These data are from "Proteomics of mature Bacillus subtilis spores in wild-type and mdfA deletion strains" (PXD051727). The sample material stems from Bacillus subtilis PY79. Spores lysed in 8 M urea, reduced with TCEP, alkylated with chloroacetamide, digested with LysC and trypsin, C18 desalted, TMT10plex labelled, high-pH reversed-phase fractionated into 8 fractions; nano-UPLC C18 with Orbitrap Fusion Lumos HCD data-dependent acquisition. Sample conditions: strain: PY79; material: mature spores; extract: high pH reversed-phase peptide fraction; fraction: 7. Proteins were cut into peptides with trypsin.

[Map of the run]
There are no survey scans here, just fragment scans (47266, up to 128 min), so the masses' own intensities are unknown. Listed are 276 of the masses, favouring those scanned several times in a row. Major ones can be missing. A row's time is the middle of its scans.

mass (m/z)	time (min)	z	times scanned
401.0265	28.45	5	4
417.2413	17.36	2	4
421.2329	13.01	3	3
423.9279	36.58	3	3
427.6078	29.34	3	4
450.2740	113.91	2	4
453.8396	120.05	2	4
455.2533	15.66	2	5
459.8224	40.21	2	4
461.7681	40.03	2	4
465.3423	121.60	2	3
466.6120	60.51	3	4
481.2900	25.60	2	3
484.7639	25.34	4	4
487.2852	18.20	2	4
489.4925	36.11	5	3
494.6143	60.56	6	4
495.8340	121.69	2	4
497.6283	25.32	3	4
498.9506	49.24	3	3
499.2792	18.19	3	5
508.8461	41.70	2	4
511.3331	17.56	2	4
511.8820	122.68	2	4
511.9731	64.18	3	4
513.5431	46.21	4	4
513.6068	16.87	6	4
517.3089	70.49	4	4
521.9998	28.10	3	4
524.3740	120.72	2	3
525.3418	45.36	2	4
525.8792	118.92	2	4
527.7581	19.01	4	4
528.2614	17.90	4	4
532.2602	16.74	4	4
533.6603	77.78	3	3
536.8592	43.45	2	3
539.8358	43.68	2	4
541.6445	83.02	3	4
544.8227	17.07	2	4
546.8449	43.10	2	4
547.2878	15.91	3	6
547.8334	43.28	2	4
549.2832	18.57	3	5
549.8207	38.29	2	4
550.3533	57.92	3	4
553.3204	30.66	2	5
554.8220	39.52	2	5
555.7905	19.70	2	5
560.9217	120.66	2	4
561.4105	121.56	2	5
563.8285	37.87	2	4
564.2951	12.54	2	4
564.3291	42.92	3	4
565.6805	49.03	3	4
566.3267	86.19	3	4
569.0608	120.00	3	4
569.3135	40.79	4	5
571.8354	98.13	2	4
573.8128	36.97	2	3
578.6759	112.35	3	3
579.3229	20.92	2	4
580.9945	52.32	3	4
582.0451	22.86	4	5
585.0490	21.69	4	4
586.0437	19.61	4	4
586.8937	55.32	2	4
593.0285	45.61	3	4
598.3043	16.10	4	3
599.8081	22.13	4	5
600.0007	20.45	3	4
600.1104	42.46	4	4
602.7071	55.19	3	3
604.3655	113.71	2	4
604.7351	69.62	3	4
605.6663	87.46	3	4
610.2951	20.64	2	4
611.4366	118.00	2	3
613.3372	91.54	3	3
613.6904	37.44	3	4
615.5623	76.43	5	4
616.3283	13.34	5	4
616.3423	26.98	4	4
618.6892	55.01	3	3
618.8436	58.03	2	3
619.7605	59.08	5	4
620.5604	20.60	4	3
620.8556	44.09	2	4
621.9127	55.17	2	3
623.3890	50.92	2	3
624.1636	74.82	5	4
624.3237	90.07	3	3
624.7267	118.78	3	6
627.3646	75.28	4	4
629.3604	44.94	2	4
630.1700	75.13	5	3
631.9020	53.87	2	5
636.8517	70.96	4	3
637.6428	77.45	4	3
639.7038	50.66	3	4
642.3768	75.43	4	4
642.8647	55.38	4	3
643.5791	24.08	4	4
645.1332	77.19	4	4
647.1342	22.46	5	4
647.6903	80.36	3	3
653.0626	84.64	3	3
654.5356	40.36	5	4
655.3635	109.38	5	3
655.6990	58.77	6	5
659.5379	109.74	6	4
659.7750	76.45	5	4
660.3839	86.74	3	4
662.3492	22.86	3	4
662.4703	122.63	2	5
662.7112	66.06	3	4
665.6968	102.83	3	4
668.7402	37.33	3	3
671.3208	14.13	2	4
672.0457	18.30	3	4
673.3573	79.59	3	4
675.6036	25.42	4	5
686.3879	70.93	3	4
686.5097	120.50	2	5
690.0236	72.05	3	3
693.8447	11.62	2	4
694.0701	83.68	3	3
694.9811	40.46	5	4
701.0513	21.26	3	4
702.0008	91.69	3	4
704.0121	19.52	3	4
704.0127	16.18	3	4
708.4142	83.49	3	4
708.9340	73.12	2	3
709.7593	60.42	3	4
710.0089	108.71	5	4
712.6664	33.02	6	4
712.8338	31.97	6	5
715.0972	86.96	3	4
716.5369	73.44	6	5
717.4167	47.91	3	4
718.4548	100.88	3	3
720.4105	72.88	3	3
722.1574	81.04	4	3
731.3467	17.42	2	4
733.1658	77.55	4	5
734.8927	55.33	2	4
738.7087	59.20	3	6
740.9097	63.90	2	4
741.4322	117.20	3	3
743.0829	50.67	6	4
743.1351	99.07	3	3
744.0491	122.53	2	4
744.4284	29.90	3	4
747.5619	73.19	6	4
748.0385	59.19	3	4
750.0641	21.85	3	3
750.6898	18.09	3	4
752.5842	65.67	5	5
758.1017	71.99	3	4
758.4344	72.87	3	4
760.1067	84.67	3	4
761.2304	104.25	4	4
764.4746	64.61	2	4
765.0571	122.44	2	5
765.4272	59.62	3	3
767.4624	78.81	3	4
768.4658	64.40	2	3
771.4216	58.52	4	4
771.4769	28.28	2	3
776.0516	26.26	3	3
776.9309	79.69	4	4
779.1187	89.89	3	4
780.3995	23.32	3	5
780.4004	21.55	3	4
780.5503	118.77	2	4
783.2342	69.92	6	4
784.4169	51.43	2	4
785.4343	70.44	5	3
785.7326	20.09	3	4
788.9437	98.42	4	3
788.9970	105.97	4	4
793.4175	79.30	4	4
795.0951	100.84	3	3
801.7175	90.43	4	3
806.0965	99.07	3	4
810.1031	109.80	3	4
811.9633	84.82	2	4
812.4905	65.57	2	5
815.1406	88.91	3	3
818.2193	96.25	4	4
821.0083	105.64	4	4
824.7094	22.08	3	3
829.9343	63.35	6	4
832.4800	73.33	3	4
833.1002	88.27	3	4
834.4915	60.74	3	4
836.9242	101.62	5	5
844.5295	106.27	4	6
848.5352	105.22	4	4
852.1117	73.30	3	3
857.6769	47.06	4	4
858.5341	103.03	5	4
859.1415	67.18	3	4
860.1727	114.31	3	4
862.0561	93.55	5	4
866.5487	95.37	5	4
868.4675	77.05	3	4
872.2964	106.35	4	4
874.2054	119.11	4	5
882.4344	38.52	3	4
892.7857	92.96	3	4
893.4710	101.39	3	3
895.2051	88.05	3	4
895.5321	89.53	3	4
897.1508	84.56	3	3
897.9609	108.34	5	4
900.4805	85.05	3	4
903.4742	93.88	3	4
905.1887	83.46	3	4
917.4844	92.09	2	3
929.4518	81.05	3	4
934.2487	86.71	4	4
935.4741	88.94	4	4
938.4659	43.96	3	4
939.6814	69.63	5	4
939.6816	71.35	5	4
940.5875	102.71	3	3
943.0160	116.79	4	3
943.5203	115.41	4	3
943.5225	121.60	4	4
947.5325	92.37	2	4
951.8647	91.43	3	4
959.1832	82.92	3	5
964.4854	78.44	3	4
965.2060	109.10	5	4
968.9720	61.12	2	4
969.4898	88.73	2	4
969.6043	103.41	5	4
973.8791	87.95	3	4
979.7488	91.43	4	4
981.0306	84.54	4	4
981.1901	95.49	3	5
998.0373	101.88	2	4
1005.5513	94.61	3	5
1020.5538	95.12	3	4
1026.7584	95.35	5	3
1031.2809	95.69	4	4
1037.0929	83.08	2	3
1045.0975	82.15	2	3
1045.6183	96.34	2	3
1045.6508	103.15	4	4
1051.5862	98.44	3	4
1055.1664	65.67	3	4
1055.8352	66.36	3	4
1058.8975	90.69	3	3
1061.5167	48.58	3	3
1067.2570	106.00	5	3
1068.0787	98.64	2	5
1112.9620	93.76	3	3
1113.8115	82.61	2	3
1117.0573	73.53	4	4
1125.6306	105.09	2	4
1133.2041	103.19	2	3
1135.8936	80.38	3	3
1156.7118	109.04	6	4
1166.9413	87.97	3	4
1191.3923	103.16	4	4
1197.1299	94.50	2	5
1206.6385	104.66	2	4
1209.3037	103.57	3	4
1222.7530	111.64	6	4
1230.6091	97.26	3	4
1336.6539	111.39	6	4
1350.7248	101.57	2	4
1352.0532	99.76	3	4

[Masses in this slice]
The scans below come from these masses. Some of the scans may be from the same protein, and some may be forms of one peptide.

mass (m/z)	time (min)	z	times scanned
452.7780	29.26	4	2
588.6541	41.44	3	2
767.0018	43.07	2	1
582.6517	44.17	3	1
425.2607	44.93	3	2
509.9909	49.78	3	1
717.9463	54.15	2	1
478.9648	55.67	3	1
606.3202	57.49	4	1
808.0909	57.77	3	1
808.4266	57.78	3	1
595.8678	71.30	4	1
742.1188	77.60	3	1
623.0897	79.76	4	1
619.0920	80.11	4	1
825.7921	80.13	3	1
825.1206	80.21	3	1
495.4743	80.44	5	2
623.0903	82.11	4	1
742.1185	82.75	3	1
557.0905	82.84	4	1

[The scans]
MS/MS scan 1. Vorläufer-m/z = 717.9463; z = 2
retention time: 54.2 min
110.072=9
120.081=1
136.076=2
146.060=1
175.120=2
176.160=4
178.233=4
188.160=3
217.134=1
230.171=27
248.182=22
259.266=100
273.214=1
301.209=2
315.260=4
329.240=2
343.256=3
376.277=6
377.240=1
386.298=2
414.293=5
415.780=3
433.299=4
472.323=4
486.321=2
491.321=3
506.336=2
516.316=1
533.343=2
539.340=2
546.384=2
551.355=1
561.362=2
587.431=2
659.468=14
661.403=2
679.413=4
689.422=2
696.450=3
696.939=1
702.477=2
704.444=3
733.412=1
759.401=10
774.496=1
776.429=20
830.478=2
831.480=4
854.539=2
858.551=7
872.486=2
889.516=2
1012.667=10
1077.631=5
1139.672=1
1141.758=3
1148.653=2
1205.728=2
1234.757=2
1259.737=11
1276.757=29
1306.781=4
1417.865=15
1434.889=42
Peak identities:
F immonium	120.081
cleaved tag	230.171
y1	376.277
b1	377.240
y2	433.299
b2-NH3	516.316
b2	533.343
y3	546.384
y4	659.468
b3	661.403
b4-NH3	759.401
y5	774.496
b4	776.429
b5-NH3	872.486
b5	889.516
p	1434.889
ID: (tmt)-FRQN(deam)LLGK(tmt) (prob. 99%)
From: DNA-directed RNA polymerase subunit beta' (rpoC, P37871)

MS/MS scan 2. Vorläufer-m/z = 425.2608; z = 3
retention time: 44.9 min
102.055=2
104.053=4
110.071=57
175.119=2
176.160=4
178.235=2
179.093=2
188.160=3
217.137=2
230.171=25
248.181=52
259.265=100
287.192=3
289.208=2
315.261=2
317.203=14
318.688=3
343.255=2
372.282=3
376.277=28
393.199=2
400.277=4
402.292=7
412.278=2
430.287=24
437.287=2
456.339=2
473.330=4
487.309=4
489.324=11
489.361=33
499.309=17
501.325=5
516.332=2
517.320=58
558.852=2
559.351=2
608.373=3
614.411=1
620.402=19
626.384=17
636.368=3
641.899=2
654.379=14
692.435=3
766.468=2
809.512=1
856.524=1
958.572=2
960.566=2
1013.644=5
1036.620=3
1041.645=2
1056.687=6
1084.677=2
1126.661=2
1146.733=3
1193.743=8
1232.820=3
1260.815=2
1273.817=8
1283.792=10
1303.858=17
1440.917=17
Peak identities:
M immonium	104.053
H immonium	110.071
cleaved tag	230.171
a1	289.208
b1	317.203
b4-H2O^2+	318.688
y1	376.277
a2	402.292
b2-H2O	412.278
b2	430.287
a3	489.324
y2	489.361
b3-H2O	499.309
b3	517.320
y3	620.402
a4	626.384
b4-H2O	636.368
b4	654.379
ID: (tmt)-SLSHMLK(tmt) (prob. 99%)
From: DNA-directed RNA polymerase subunit beta' (rpoC, P37871)

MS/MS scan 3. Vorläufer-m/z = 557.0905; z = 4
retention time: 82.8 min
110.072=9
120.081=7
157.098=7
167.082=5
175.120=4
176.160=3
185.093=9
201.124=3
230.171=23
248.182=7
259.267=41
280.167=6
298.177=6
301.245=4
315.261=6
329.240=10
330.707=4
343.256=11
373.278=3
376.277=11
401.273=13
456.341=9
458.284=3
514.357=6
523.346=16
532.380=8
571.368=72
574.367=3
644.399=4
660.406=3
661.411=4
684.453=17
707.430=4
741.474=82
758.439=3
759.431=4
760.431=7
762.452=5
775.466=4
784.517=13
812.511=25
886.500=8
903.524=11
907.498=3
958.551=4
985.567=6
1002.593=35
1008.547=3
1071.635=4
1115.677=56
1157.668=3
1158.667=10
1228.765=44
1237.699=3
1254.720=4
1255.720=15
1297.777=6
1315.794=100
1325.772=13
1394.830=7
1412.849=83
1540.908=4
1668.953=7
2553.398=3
Peak identities:
int PS-CO	157.098
int PS-H2O	167.082
y1	175.120
int PS	185.093
int SI	201.124
cleaved tag	230.171
int PSI-H2O	280.167
int PSI	298.177
a1	315.261
b1	343.256
b2	456.341
y2	532.380
b3	571.368
y3-NH3	644.399
b4	684.453
b5	741.474
y4-NH3	758.439
y4	775.466
a6	784.517
b6	812.511
y5-NH3	886.500
y5	903.524
y6-NH3	985.567
y6	1002.593
y7	1115.677
y8	1228.765
y9-H2O	1297.777
y9	1315.794
y10-H2O	1394.830
y10	1412.849
y12	1540.908
ID: (tmt)-LLDLGAPSIIVQNEK(tmt)R at M+1 (prob. 99%)
From: DNA-directed RNA polymerase subunit beta' (rpoC, P37871)

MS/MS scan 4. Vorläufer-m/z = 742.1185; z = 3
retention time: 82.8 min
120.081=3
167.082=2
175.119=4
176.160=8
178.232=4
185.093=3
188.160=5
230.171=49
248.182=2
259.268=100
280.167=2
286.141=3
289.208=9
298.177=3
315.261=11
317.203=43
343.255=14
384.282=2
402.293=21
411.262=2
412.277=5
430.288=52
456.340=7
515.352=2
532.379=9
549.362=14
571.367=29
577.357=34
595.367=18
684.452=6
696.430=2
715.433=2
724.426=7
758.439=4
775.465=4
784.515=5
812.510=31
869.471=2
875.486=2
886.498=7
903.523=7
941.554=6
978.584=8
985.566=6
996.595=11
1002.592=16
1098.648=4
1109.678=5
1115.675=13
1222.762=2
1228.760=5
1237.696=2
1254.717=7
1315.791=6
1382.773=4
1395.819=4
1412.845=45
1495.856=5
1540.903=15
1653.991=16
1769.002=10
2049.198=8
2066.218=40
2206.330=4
Peak identities:
y1	175.119
cleaved tag	230.171
int PSI-H2O	280.167
int DLG	286.141
int PSI	298.177
a1	315.261
b1	343.255
int PSII	411.262
b2	456.340
y2-NH3	515.352
y2	532.379
b3	571.367
b4	684.452
y4-NH3	758.439
y4	775.465
a6	784.515
b6	812.510
y5-NH3	886.498
y5	903.523
y15^2+	941.554
b8-H2O	978.584
y6-NH3	985.566
b8	996.595
y6	1002.592
y7-NH3	1098.648
b9	1109.678
y7	1115.675
b10	1222.762
y8	1228.760
y9	1315.791
y10-NH3	1395.819
y10	1412.845
y12	1540.903
y13	1653.991
y14	1769.002
ID: (tmt)-LLDLGAPSIIVQNEK(tmt)R (prob. 99%)
From: DNA-directed RNA polymerase subunit beta' (rpoC, P37871)

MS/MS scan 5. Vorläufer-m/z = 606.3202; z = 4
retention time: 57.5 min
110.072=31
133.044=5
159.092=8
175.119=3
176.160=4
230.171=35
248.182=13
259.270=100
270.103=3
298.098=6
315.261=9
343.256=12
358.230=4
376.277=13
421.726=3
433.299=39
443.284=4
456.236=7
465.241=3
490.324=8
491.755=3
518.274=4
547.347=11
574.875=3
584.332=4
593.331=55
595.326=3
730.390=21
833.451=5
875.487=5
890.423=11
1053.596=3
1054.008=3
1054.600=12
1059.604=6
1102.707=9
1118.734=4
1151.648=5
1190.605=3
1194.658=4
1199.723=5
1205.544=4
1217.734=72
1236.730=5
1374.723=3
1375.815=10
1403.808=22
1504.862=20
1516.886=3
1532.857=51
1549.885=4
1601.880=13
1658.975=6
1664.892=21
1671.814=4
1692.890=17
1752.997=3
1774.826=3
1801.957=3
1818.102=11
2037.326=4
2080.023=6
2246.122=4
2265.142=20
Peak identities:
H immonium	110.072
C(cam) immonium	133.044
W immonium	159.092
cleaved tag	230.171
int C(cam)H-CO	270.103
int C(cam)H	298.098
a1	315.261
b1	343.256
y1	376.277
y2	433.299
b2	490.324
b3	547.347
y3	593.331
y4	730.390
y5	890.423
b6	1102.707
b7-H2O	1199.723
y7	1205.544
b7	1217.734
a8	1375.815
b8	1403.808
a9	1504.862
b9	1532.857
a10	1664.892
b10	1692.890
y13	2080.023
ID: (tmt)-IFGPTK(tmt)DWEC(cam)HC(cam)GK(tmt) (prob. 99%)
From: DNA-directed RNA polymerase subunit beta' (rpoC, P37871)

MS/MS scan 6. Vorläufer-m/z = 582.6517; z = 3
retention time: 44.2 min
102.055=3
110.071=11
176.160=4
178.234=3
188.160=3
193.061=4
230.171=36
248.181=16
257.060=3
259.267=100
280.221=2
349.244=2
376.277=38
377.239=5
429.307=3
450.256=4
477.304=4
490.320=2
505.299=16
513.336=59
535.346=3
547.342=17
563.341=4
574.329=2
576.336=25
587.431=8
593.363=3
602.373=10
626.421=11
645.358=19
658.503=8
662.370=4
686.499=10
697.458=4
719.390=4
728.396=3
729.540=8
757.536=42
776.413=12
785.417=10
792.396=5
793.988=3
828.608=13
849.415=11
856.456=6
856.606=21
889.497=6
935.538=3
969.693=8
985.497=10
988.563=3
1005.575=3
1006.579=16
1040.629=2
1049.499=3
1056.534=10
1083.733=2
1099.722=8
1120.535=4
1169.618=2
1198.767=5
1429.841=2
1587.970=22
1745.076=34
Peak identities:
E immonium	102.055
H immonium	110.071
cleaved tag	230.171
a1	349.244
y1	376.277
b1	377.239
a2	477.304
b2	505.299
y2	513.336
b3	576.336
y3	626.421
b4	645.358
y4	697.458
b5-CH4SO	728.396
b6-CH4SO	785.417
b5	792.396
b6	849.415
b7-CH4SO	856.456
b8-CH4SO	985.497
b8	1049.499
b9-CH4SO	1056.534
b9	1120.535
b10-CH4SO	1169.618
ID: (tmt)-FQAS(-h2o)M(ox)GAEAIHK(tmt) (prob. 90%)
From: DNA-directed RNA polymerase subunit beta' (rpoC, P37871)

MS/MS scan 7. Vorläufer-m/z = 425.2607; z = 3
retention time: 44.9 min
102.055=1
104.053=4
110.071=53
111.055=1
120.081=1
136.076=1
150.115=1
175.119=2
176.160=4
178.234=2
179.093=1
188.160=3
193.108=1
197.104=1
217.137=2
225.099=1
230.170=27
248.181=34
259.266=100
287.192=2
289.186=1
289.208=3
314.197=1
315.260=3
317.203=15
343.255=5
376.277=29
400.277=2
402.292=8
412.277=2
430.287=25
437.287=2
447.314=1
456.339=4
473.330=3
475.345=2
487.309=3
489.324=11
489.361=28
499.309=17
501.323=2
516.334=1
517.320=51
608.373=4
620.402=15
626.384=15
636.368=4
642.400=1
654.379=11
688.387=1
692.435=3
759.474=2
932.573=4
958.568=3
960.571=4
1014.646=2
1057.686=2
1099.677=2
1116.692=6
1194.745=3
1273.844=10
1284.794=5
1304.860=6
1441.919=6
Same precursor as scan 2 and at about the same time. Shared peaks include that scan's b1, b2, b3, b4, y1, y2 and y3.
Peak identities:
M immonium	104.053
H immonium	110.071
int SH-CO	197.104
int SH	225.099
cleaved tag	230.170
a1	289.208
b1	317.203
y1	376.277
a2	402.292
b2-H2O	412.277
b2	430.287
a3	489.324
y2	489.361
b3-H2O	499.309
b3	517.320
y3	620.402
a4	626.384
b4-H2O	636.368
b4	654.379
ID: (tmt)-SLSHMLK(tmt) (prob. 99%)
From: DNA-directed RNA polymerase subunit beta' (rpoC, P37871)

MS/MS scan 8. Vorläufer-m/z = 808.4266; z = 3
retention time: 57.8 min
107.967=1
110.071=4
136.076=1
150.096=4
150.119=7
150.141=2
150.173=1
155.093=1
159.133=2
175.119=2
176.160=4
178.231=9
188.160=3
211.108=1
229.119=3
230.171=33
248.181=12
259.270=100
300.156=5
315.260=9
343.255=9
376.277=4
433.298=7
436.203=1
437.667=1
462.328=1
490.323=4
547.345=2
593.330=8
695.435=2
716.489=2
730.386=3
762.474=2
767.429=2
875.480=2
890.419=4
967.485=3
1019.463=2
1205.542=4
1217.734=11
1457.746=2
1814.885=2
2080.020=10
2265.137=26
Peak identities:
H immonium	110.071
cleaved tag	230.171
a1	315.260
b1	343.255
y1	376.277
y2	433.298
a2	462.328
b2	490.323
b3	547.345
y3	593.330
y4	730.386
y5	890.419
y6	1019.463
y7	1205.542
b7	1217.734
y13	2080.020
ID: (tmt)-IFGPTK(tmt)DWEC(cam)HC(cam)GK(tmt) at M+1 (prob. 99%)
From: DNA-directed RNA polymerase subunit beta' (rpoC, P37871)

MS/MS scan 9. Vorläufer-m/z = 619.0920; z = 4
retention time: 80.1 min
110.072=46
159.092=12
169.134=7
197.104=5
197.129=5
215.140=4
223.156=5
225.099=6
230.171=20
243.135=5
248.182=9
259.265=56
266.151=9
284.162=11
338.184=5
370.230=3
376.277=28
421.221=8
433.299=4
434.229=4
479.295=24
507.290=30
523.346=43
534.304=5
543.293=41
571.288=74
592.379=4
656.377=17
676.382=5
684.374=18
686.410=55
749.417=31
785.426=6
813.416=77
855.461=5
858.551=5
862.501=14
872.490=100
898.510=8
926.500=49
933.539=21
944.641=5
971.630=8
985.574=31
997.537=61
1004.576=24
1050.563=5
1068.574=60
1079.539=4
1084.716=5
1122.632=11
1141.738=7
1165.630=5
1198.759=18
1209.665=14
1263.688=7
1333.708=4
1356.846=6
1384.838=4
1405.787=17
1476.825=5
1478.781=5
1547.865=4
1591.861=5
Peak identities:
H immonium	110.072
W immonium	159.092
int PV-CO	169.134
int SH-CO	197.104
int PV	197.129
int IE-CO	215.140
int SH	225.099
cleaved tag	230.171
int IE	243.135
int PVS-H2O	266.151
int PVS	284.162
int SHI	338.184
b2-CH4SO	370.230
y1	376.277
int PVSH	421.221
b2	434.229
b3-CH4SO	507.290
y2	523.346
int PVSHI	534.304
a3	543.293
b3	571.288
a4	656.377
b4	684.374
y3	686.410
b5-CH4SO	749.417
a5	785.426
b5	813.416
y4-NH3	855.461
b6-CH4SO	862.501
y4	872.490
a6	898.510
b6	926.500
b7-CH4SO	933.539
y5	985.574
b7	997.537
b8-CH4SO	1004.576
b8-H2O	1050.563
b8	1068.574
y6	1122.632
b9	1165.630
y7	1209.665
b11-H2O	1333.708
y9	1405.787
y10	1476.825
y11	1547.865
ID: (tmt)-M(ox)GHIELAAPVSHIWYFK(tmt) (prob. 99%)
From: DNA-directed RNA polymerase subunit beta' (rpoC, P37871)

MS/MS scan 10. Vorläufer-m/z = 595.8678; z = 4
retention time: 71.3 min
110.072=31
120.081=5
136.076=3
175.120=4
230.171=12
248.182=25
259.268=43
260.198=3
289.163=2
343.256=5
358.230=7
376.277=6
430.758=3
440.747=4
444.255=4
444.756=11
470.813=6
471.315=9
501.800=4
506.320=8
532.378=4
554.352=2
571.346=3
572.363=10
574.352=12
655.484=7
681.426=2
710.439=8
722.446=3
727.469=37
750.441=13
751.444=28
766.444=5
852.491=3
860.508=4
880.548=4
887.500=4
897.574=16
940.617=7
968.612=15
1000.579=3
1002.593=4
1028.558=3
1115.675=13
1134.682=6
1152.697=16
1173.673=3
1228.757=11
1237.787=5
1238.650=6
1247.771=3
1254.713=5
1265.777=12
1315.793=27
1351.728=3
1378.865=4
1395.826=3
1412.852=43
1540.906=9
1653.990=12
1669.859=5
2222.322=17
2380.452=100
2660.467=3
Against scan 4, the neutral mass is about 156.11 Da heavier. The peaks in common include scan 4's y2, y6, y7, y8, y9, y10, y12 and y13. Moved by the same mass: scan 4's b3 to 727.469 (b4 here), b6 to 968.612 (b7 here), b8 to 1152.697 (b9 here), b9 to 1265.777 (b10 here), b10 to 1378.865 (b11 here).
Peak identities:
y1	175.120
cleaved tag	230.171
y6^2+	501.800
y2	532.378
b11-NH3^2+	681.426
b4-NH3	710.439
b4	727.469
b6-NH3	880.548
b6	897.574
a7	940.617
b7	968.612
y6	1002.593
y7	1115.675
b9-H2O	1134.682
b9	1152.697
y8	1228.757
a10	1237.787
b10-H2O	1247.771
b10	1265.777
y9	1315.793
b11	1378.865
y10-NH3	1395.826
y10	1412.852
y12	1540.906
y13	1653.990
p	2380.452
ID: (tmt)-RLLDLGAPSIIVQNEK(tmt)R (prob. 99%)
From: DNA-directed RNA polymerase subunit beta' (rpoC, P37871)

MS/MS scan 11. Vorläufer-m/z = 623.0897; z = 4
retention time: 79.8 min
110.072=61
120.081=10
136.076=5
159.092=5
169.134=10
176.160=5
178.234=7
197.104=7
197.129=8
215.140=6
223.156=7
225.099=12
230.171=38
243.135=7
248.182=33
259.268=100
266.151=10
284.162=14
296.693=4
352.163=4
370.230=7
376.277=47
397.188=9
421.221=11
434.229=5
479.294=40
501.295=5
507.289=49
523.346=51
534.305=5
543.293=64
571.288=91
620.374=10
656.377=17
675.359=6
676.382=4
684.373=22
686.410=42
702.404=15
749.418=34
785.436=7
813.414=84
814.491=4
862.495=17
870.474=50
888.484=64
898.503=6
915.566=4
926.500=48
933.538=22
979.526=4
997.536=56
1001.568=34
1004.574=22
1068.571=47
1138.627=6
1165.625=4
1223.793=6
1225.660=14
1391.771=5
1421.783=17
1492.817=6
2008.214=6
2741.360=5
Compared with scan 9, the neutral mass is about 15.99 Da heavier. Shared peaks include scan 9's b5, b6, b7, b8, b9, y1, y2 and y3. Moved by the same mass: that scan's y4 to 888.484, y5 to 1001.568, y6 to 1138.627, y7 to 1225.660, y9 to 1421.783.
Peak identities:
H immonium	110.072
F immonium	120.081
Y immonium	136.076
W immonium	159.092
int PV-CO	169.134
int SH-CO	197.104
int PV	197.129
int IE-CO	215.140
int SH	225.099
cleaved tag	230.171
int IE	243.135
int PVS-H2O	266.151
int PVS	284.162
b2-CH4SO	370.230
y1	376.277
int PVSH	421.221
b2	434.229
b3-CH4SO	507.289
y2	523.346
int PVSHI	534.305
a3	543.293
b3	571.288
b4-CH4SO	620.374
a4	656.377
b4	684.373
y3	686.410
b5-CH4SO	749.418
b5	813.414
b6-CH4SO	862.495
y4-H2O	870.474
y4	888.484
a6	898.503
b6	926.500
b7-CH4SO	933.538
b7-H2O	979.526
b7	997.536
y5	1001.568
b8-CH4SO	1004.574
b8	1068.571
y6	1138.627
b9	1165.625
y7	1225.660
y9	1421.783
y10	1492.817
ID: (tmt)-M(ox)GHIELAAPVSHIW(ox)YFK(tmt) (prob. 75%)
From: DNA-directed RNA polymerase subunit beta' (rpoC, P37871), if the peptide is right

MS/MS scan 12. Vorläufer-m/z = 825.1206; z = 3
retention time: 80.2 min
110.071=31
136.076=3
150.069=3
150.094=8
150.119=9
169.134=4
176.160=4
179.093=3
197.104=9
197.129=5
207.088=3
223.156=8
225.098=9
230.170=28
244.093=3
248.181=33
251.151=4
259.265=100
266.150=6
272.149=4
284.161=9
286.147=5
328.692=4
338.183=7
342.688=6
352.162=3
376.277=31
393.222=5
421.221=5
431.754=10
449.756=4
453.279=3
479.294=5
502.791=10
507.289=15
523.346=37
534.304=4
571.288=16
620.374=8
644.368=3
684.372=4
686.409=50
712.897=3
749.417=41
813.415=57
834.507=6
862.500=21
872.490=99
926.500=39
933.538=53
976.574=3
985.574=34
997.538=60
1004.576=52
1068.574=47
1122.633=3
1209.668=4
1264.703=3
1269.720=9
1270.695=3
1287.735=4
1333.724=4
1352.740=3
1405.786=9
The same neutral mass as scan 9, at another charge and at about the same time. Recurring here: scan 9's y1, y2, y3, y4, y5, y6, y7 and y9.
Peak identities:
H immonium	110.071
Y immonium	136.076
int PV-CO	169.134
int SH-CO	197.104
int PV	197.129
int SH-H2O	207.088
int HI-CO	223.156
int SH	225.098
cleaved tag	230.170
int HI	251.151
int PVS-H2O	266.150
int PVS	284.161
b3^2+	286.147
int SHI	338.183
b4^2+	342.688
y1	376.277
int PVSH	421.221
b3-CH4SO	507.289
y2	523.346
int PVSHI	534.304
b3	571.288
b4-CH4SO	620.374
b4	684.372
y3	686.409
b5-CH4SO	749.417
b5	813.415
b6-CH4SO	862.500
y4	872.490
b6	926.500
b7-CH4SO	933.538
y5	985.574
b7	997.538
b8-CH4SO	1004.576
b8	1068.574
y6	1122.633
y7	1209.668
b10	1264.703
b11-CH4SO	1287.735
b11-H2O	1333.724
y9	1405.786
ID: (tmt)-M(ox)GHIELAAPVSHIWYFK(tmt) (prob. 99%)
From: DNA-directed RNA polymerase subunit beta' (rpoC, P37871)

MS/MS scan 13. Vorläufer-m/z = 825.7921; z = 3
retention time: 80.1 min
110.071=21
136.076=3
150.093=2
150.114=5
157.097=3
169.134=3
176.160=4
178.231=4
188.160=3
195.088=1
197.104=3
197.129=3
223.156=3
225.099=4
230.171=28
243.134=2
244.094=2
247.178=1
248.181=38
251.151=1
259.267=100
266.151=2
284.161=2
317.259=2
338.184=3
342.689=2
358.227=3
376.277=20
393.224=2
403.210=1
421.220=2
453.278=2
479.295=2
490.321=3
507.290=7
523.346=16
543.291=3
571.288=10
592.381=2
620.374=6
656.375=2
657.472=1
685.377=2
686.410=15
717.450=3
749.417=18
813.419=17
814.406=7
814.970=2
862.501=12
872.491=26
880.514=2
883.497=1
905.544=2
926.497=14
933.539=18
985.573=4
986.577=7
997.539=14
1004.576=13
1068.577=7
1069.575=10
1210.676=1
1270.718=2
Peak identities:
H immonium	110.071
Y immonium	136.076
cleaved tag	230.171
int PVS-H2O	266.151
int PVS	284.161
int SHI	338.184
b4^2+	342.689
y1	376.277
int PVSH	421.220
b3-CH4SO	507.290
y2	523.346
a3	543.291
b3	571.288
b4-CH4SO	620.374
y3	686.410
b5-CH4SO	749.417
b5	813.419
b6-CH4SO	862.501
y4	872.491
b6	926.497
b7-CH4SO	933.539
y5	985.573
y5 M+1	986.577
b7	997.539
b8-CH4SO	1004.576
b8	1068.577
b8 M+1	1069.575
ID: (tmt)-M(ox)GHIELAAPVSHIWYFK(tmt) at M+2 (prob. 95%)
From: DNA-directed RNA polymerase subunit beta' (rpoC, P37871)

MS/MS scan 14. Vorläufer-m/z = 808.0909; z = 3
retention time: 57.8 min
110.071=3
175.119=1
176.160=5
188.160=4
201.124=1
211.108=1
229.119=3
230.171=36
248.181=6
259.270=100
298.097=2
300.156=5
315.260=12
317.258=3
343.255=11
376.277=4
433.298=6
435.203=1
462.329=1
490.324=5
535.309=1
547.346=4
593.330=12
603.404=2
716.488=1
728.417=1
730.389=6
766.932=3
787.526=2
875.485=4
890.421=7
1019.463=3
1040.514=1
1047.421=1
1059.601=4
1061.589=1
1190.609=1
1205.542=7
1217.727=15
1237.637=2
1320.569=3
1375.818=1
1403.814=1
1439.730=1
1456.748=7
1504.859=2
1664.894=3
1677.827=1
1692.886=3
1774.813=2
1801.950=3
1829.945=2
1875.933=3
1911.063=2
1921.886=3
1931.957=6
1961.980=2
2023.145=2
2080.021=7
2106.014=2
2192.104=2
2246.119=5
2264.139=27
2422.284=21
The same neutral mass as scan 5, at another charge and at about the same time. Shared peaks include scan 5's b10, y1, y2, y3, y4, y5, y7 and y13.
Peak identities:
H immonium	110.071
cleaved tag	230.171
a1	315.260
b1	343.255
y1	376.277
y2	433.298
a2	462.329
b2	490.324
b3	547.346
y3	593.330
y4	730.389
b9^2+	766.932
y5	890.421
y6	1019.463
y13^2+	1040.514
y7	1205.542
b7	1217.727
y8	1320.569
a8	1375.818
b8	1403.814
a10	1664.894
y9	1677.827
b10	1692.886
a11	1801.950
b11	1829.945
y11	1875.933
y13	2080.021
ID: (tmt)-IFGPTK(tmt)DWEC(cam)HC(cam)GK(tmt) (prob. 99%)
From: DNA-directed RNA polymerase subunit beta' (rpoC, P37871)

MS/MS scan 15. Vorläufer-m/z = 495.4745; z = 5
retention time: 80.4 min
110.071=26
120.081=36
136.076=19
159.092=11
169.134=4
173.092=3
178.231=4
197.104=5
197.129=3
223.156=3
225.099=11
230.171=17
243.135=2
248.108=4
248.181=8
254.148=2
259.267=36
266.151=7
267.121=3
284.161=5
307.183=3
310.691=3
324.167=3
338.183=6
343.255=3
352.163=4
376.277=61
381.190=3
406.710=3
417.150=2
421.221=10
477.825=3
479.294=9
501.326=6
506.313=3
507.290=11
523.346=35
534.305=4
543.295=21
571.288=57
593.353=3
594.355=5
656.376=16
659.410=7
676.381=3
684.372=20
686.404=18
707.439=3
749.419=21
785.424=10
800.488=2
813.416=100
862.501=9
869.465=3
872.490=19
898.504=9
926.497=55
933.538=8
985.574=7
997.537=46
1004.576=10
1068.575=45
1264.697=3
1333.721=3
The same neutral mass as scan 9, in a different charge state and at about the same time. Shared peaks include scan 9's b6, b7, b8, y1, y2, y3, y4 and y5.
Peak identities:
H immonium	110.071
F immonium	120.081
Y immonium	136.076
W immonium	159.092
int PV-CO	169.134
int SH-CO	197.104
int PV	197.129
int SH	225.099
cleaved tag	230.171
int IE	243.135
int PVS-H2O	266.151
int PVS	284.161
int VSH	324.167
int SHI	338.183
y1	376.277
int PVSH	421.221
b3-CH4SO	507.290
y2	523.346
int PVSHI	534.305
a3	543.295
b3	571.288
a4	656.376
b4	684.372
y3	686.404
b5-CH4SO	749.419
a5	785.424
b5	813.416
b6-CH4SO	862.501
y4	872.490
a6	898.504
b6	926.497
b7-CH4SO	933.538
y5	985.574
b7	997.537
b8-CH4SO	1004.576
b8	1068.575
b10	1264.697
b11-H2O	1333.721
ID: (tmt)-M(ox)GHIELAAPVSHIWYFK(tmt) (prob. 99%)
From: DNA-directed RNA polymerase subunit beta' (rpoC, P37871)

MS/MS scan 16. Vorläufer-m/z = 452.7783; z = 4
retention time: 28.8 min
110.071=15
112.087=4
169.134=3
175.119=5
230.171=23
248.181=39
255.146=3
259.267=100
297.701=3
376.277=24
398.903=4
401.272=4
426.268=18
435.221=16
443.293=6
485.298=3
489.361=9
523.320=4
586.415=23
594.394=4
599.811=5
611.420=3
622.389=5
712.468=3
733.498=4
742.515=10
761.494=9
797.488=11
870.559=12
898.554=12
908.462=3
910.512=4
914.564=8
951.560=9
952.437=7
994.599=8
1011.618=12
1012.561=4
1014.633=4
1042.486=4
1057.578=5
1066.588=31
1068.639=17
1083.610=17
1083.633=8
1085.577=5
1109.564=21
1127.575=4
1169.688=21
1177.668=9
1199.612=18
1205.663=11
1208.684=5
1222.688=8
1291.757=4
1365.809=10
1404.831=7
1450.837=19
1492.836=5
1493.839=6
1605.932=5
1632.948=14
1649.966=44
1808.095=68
Peak identities:
R-NH3 immonium	112.087
cleaved tag	230.171
y1	376.277
b2-NH3	426.268
b2	443.293
y2	489.361
b3-NH3	523.320
y3	586.415
b4-NH3	622.389
y4	742.515
b6	797.488
y6	914.564
b8	951.560
y7-NH3	994.599
y7	1011.618
b9	1066.588
y8	1068.639
y9	1169.688
b10-NH3	1205.663
b10	1222.688
y11	1365.809
p	1808.095
ID: (tmt)-GRPVTGPGN(deam)RPLK(tmt) (prob. 99%)
From: DNA-directed RNA polymerase subunit beta' (rpoC, P37871)

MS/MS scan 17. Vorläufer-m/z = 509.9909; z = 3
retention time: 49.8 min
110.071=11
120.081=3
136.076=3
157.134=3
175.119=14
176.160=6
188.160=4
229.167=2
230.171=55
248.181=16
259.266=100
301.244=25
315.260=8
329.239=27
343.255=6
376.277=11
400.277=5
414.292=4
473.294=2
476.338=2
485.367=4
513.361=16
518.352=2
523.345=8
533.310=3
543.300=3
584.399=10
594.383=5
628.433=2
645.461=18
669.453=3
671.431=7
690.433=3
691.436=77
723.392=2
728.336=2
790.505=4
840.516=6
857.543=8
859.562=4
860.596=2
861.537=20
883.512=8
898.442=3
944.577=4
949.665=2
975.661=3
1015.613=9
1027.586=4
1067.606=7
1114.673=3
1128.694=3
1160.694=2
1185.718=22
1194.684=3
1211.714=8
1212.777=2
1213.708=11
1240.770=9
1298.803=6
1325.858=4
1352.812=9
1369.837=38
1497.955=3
Peak identities:
y1	175.119
cleaved tag	230.171
a1	315.260
b1	343.255
b2	400.277
a3	485.367
b3	513.361
b4	584.399
y3-NH3	628.433
y3	645.461
b5	671.431
y5-NH3	840.516
y5	857.543
b7	883.512
y6	944.577
y7	1015.613
y8	1128.694
y9	1185.718
a8	1212.777
b8	1240.770
ID: (tmt)-IGLASPDK(tmt)IR (prob. 99%)
From: DNA-directed RNA polymerase subunit beta' (rpoC, P37871)

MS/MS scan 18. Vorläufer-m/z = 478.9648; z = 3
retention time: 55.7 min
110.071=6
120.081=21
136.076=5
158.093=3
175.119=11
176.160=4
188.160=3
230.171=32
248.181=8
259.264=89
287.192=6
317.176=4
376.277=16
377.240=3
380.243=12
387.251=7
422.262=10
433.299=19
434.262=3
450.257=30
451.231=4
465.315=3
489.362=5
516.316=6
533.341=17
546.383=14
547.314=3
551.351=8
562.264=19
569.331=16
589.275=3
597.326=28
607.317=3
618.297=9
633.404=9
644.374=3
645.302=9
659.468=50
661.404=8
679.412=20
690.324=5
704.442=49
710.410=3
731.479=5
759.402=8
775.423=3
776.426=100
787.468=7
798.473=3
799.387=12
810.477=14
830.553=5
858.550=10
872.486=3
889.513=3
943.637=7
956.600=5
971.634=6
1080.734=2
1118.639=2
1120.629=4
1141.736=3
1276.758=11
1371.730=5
The same neutral mass as scan 1, in a different charge state, but 2 min later. Shared peaks include scan 1's b2, b3, b4, b5, y1, y2, y3 and y4.
Peak identities:
F immonium	120.081
cleaved tag	230.171
y1	376.277
b1	377.240
y2	433.299
b2-NH3	516.316
b2	533.341
y3	546.383
a3	633.404
b3-NH3	644.374
y4	659.468
b3	661.404
b4-NH3	759.402
b4	776.426
b5-NH3	872.486
b5	889.513
ID: (tmt)-FRQN(deam)LLGK(tmt) (prob. 99%)
From: DNA-directed RNA polymerase subunit beta' (rpoC, P37871)

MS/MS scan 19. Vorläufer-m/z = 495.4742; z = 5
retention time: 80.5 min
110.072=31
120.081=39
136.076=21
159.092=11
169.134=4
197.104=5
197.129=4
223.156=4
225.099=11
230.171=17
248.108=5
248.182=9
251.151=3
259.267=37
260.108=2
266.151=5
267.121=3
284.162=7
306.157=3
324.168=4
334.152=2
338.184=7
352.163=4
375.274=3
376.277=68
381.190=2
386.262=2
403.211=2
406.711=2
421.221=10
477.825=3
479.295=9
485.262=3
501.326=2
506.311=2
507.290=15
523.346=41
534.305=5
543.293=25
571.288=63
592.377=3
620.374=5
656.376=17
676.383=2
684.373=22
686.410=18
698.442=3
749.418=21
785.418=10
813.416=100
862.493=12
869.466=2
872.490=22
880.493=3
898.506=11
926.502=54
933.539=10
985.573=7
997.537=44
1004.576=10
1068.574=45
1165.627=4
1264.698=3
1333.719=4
The same precursor as scan 15 and at about the same time. The peaks in common include that scan's b7, b8, b10, y1, y2, y3, y4 and y5.
Peak identities:
H immonium	110.072
F immonium	120.081
Y immonium	136.076
W immonium	159.092
int PV-CO	169.134
int SH-CO	197.104
int PV	197.129
int HI-CO	223.156
int SH	225.099
cleaved tag	230.171
int HI	251.151
int PVS-H2O	266.151
int PVS	284.162
int VSH-H2O	306.157
int VSH	324.168
int SHI	338.184
y1	376.277
int PVSH	421.221
b3-CH4SO	507.290
y2	523.346
int PVSHI	534.305
a3	543.293
b3	571.288
b4-CH4SO	620.374
a4	656.376
b4	684.373
y3	686.410
b5-CH4SO	749.418
a5	785.418
b5	813.416
y4	872.490
a6	898.506
b6	926.502
b7-CH4SO	933.539
y5	985.573
b7	997.537
b8-CH4SO	1004.576
b8	1068.574
b9	1165.627
b10	1264.698
b11-H2O	1333.719
ID: (tmt)-M(ox)GHIELAAPVSHIWYFK(tmt) (prob. 99%)
From: DNA-directed RNA polymerase subunit beta' (rpoC, P37871)

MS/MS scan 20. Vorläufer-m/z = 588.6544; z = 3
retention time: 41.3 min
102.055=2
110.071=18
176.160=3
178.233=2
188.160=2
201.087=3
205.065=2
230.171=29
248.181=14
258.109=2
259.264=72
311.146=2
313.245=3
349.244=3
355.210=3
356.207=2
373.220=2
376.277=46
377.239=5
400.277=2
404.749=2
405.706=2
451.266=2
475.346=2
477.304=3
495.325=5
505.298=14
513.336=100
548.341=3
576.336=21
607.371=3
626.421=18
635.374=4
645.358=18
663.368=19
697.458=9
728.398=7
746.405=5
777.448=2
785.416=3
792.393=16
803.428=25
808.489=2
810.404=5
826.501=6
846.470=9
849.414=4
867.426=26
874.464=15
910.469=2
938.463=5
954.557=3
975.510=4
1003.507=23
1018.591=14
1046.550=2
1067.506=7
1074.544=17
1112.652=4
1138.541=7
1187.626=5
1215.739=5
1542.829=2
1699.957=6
Compared with scan 6, this peptide measures about 18.01 Da heavier. The peaks in common include that scan's b1, b2, b3, y1, y2, y3 and y4. Shifted by that mass: scan 6's b4 to 663.368, b5 to 810.404, b6 to 867.426, b8 to 1067.506, b9 to 1138.541.
Peak identities:
E immonium	102.055
H immonium	110.071
int AE	201.087
int M(ox)G	205.065
cleaved tag	230.171
int GAE	258.109
a1	349.244
y1	376.277
b1	377.239
y5-H2O^2+	404.749
a2	477.304
y2-H2O	495.325
b2	505.298
y2	513.336
a3	548.341
b3	576.336
y3	626.421
a4	635.374
b4-H2O	645.358
b4	663.368
y4	697.458
b5-CH4SO	746.405
b5-H2O	792.393
b6-CH4SO	803.428
y5-H2O	808.489
b5	810.404
y5	826.501
b6-H2O	849.414
b6	867.426
b7-CH4SO	874.464
a7	910.469
b7	938.463
y7	954.557
b8-CH4SO	1003.507
b8	1067.506
b9-CH4SO	1074.544
b9	1138.541
b10-CH4SO	1187.626
ID: (tmt)-FQASM(ox)GAEAIHK(tmt) (prob. 99%)
From: DNA-directed RNA polymerase subunit beta' (rpoC, P37871)

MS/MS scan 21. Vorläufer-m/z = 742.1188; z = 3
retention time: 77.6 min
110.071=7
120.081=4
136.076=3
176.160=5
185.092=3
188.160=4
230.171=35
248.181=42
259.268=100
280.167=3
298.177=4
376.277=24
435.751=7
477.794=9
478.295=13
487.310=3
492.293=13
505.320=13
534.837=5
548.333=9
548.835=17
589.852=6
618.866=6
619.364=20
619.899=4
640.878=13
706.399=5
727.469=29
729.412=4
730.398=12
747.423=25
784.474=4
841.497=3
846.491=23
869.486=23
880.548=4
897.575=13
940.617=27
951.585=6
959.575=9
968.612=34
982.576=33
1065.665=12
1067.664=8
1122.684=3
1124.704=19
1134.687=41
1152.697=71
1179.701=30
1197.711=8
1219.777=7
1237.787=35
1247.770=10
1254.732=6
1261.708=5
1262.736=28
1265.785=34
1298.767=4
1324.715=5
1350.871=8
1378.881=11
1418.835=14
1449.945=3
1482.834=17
Against scan 10, this peptide measures about 156.11 Da lighter. Recurring here: scan 10's b4, b6, b7, b9 and b10. Shifted by that mass: scan 10's y2 to 376.277 (y1 here), y6 to 846.491 (y5 here), y7 to 959.575 (y6 here).
Peak identities:
cleaved tag	230.171
int PSI-H2O	280.167
int PSI	298.177
y1	376.277
y2-H2O	487.310
y2	505.320
y3	619.364
b4	727.469
y4-H2O	729.412
y4-NH3	730.398
y4	747.423
y5	846.491
b6-NH3	880.548
b6	897.575
a7	940.617
b7-NH3	951.585
y6	959.575
b7	968.612
b8	1065.665
a9	1124.704
b9-H2O	1134.687
b9	1152.697
a10	1237.787
b10-H2O	1247.770
b10	1265.785
ID: (tmt)-RLLDLGAPSIIVQNEK(tmt) (prob. 99%)
From: DNA-directed RNA polymerase subunit beta' (rpoC, P37871)

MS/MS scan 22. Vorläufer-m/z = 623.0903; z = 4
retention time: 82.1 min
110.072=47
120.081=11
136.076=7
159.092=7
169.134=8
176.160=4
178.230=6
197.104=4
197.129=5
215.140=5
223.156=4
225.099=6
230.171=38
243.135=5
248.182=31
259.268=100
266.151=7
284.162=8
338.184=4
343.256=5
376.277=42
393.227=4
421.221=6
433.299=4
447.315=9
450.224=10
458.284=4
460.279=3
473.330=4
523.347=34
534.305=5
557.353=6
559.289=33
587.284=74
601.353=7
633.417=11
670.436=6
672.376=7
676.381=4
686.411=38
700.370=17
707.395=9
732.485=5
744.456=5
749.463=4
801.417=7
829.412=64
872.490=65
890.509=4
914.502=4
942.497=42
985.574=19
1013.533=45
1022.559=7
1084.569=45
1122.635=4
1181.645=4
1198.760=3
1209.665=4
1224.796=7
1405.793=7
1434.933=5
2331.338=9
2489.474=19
Against scan 12, this peptide measures about 15.99 Da heavier. Shared peaks include scan 12's y1, y2, y3, y4, y5, y6, y7 and y9. Moved by the same mass: that scan's b3 to 587.284, b4 to 700.370, b5 to 829.412, b6 to 942.497, b7 to 1013.533.
Peak identities:
H immonium	110.072
F immonium	120.081
Y immonium	136.076
W immonium	159.092
int PV-CO	169.134
int SH-CO	197.104
int PV	197.129
int IE-CO	215.140
int SH	225.099
cleaved tag	230.171
int IE	243.135
int PVS-H2O	266.151
int PVS	284.162
int SHI	338.184
y1	376.277
int PVSH	421.221
b2	450.224
y2	523.347
int PVSHI	534.305
a3	559.289
b3	587.284
a4	672.376
y3	686.411
b4	700.370
a5	801.417
b5	829.412
y4	872.490
a6	914.502
b6	942.497
y5	985.574
b7	1013.533
b8	1084.569
y6	1122.635
y7	1209.665
y9	1405.793
ID: (tmt)-M(diox)GHIELAAPVSHIWYFK(tmt) (prob. 85%)
From: DNA-directed RNA polymerase subunit beta' (rpoC, P37871)

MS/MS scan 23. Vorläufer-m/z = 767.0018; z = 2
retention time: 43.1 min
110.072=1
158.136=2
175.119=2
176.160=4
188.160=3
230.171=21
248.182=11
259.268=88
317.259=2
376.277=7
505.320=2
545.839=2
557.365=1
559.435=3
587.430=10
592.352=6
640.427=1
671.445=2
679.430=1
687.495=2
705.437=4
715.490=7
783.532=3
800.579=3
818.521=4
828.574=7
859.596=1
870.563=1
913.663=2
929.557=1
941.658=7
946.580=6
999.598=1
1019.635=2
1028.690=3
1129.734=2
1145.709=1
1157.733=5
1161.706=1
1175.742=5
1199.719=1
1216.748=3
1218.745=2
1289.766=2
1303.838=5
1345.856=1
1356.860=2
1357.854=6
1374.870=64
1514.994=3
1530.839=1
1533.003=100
Peak identities:
cleaved tag	230.171
y1	376.277
y2	505.320
a1	559.435
b1	587.430
y3	592.352
a2	687.495
y4	705.437
b2	715.490
a3	800.579
y5	818.521
b3	828.574
a4	913.663
y6-NH3	929.557
b4	941.658
y6	946.580
b5	1028.690
a6	1129.734
b6	1157.733
p	1533.003
ID: (tmt)-K(tmt)QLLSEK(tmt) (prob. 99%)
From: DNA-directed RNA polymerase subunit beta' (rpoC, P37871) (or a close relative)

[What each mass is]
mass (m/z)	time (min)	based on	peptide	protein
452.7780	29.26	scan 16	(tmt)-GRPVTGPGN(deam)RPLK(tmt)	rpoC
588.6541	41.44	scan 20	(tmt)-FQASM(ox)GAEAIHK(tmt)	rpoC
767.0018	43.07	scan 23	(tmt)-K(tmt)QLLSEK(tmt)	rpoC (or a close relative)
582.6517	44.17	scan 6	(tmt)-FQAS(-h2o)M(ox)GAEAIHK(tmt)	rpoC
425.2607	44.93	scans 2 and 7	(tmt)-SLSHMLK(tmt)	rpoC
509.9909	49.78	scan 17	(tmt)-IGLASPDK(tmt)IR	rpoC
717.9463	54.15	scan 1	(tmt)-FRQN(deam)LLGK(tmt)	rpoC
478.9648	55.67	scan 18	(tmt)-FRQN(deam)LLGK(tmt)	rpoC
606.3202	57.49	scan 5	(tmt)-IFGPTK(tmt)DWEC(cam)HC(cam)GK(tmt)	rpoC
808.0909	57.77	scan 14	(tmt)-IFGPTK(tmt)DWEC(cam)HC(cam)GK(tmt)	rpoC
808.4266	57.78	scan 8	(tmt)-IFGPTK(tmt)DWEC(cam)HC(cam)GK(tmt) at M+1	rpoC
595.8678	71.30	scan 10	(tmt)-RLLDLGAPSIIVQNEK(tmt)R	rpoC
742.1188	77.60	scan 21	(tmt)-RLLDLGAPSIIVQNEK(tmt)	rpoC
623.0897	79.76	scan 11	(tmt)-M(ox)GHIELAAPVSHIW(ox)YFK(tmt) (uncertain)	rpoC, if the peptide is right
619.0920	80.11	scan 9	(tmt)-M(ox)GHIELAAPVSHIWYFK(tmt)	rpoC
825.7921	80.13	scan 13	(tmt)-M(ox)GHIELAAPVSHIWYFK(tmt) at M+2	rpoC
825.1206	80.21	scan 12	(tmt)-M(ox)GHIELAAPVSHIWYFK(tmt)	rpoC
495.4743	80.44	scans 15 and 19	(tmt)-M(ox)GHIELAAPVSHIWYFK(tmt)	rpoC
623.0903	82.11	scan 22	(tmt)-M(diox)GHIELAAPVSHIWYFK(tmt)	rpoC
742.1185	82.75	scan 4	(tmt)-LLDLGAPSIIVQNEK(tmt)R	rpoC
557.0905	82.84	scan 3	(tmt)-LLDLGAPSIIVQNEK(tmt)R at M+1	rpoC

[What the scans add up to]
- Scans 1, 2, 3, 4, 5, 6, 7, 8, 9, 10, 12, 13, 14, 15, 16, 17, 18, 19, 20, 21, 22 and 23: 11 peptides of DNA-directed RNA polymerase subunit beta' (rpoC, P37871). These scans cover residues 12-21, 51-64, 92-108, 147-153, 166-177, 270-286, 302-321 and 327-334 of its 1199 residues. 1 of the peptides could also come from a close relative. Scan 11 may belong here too.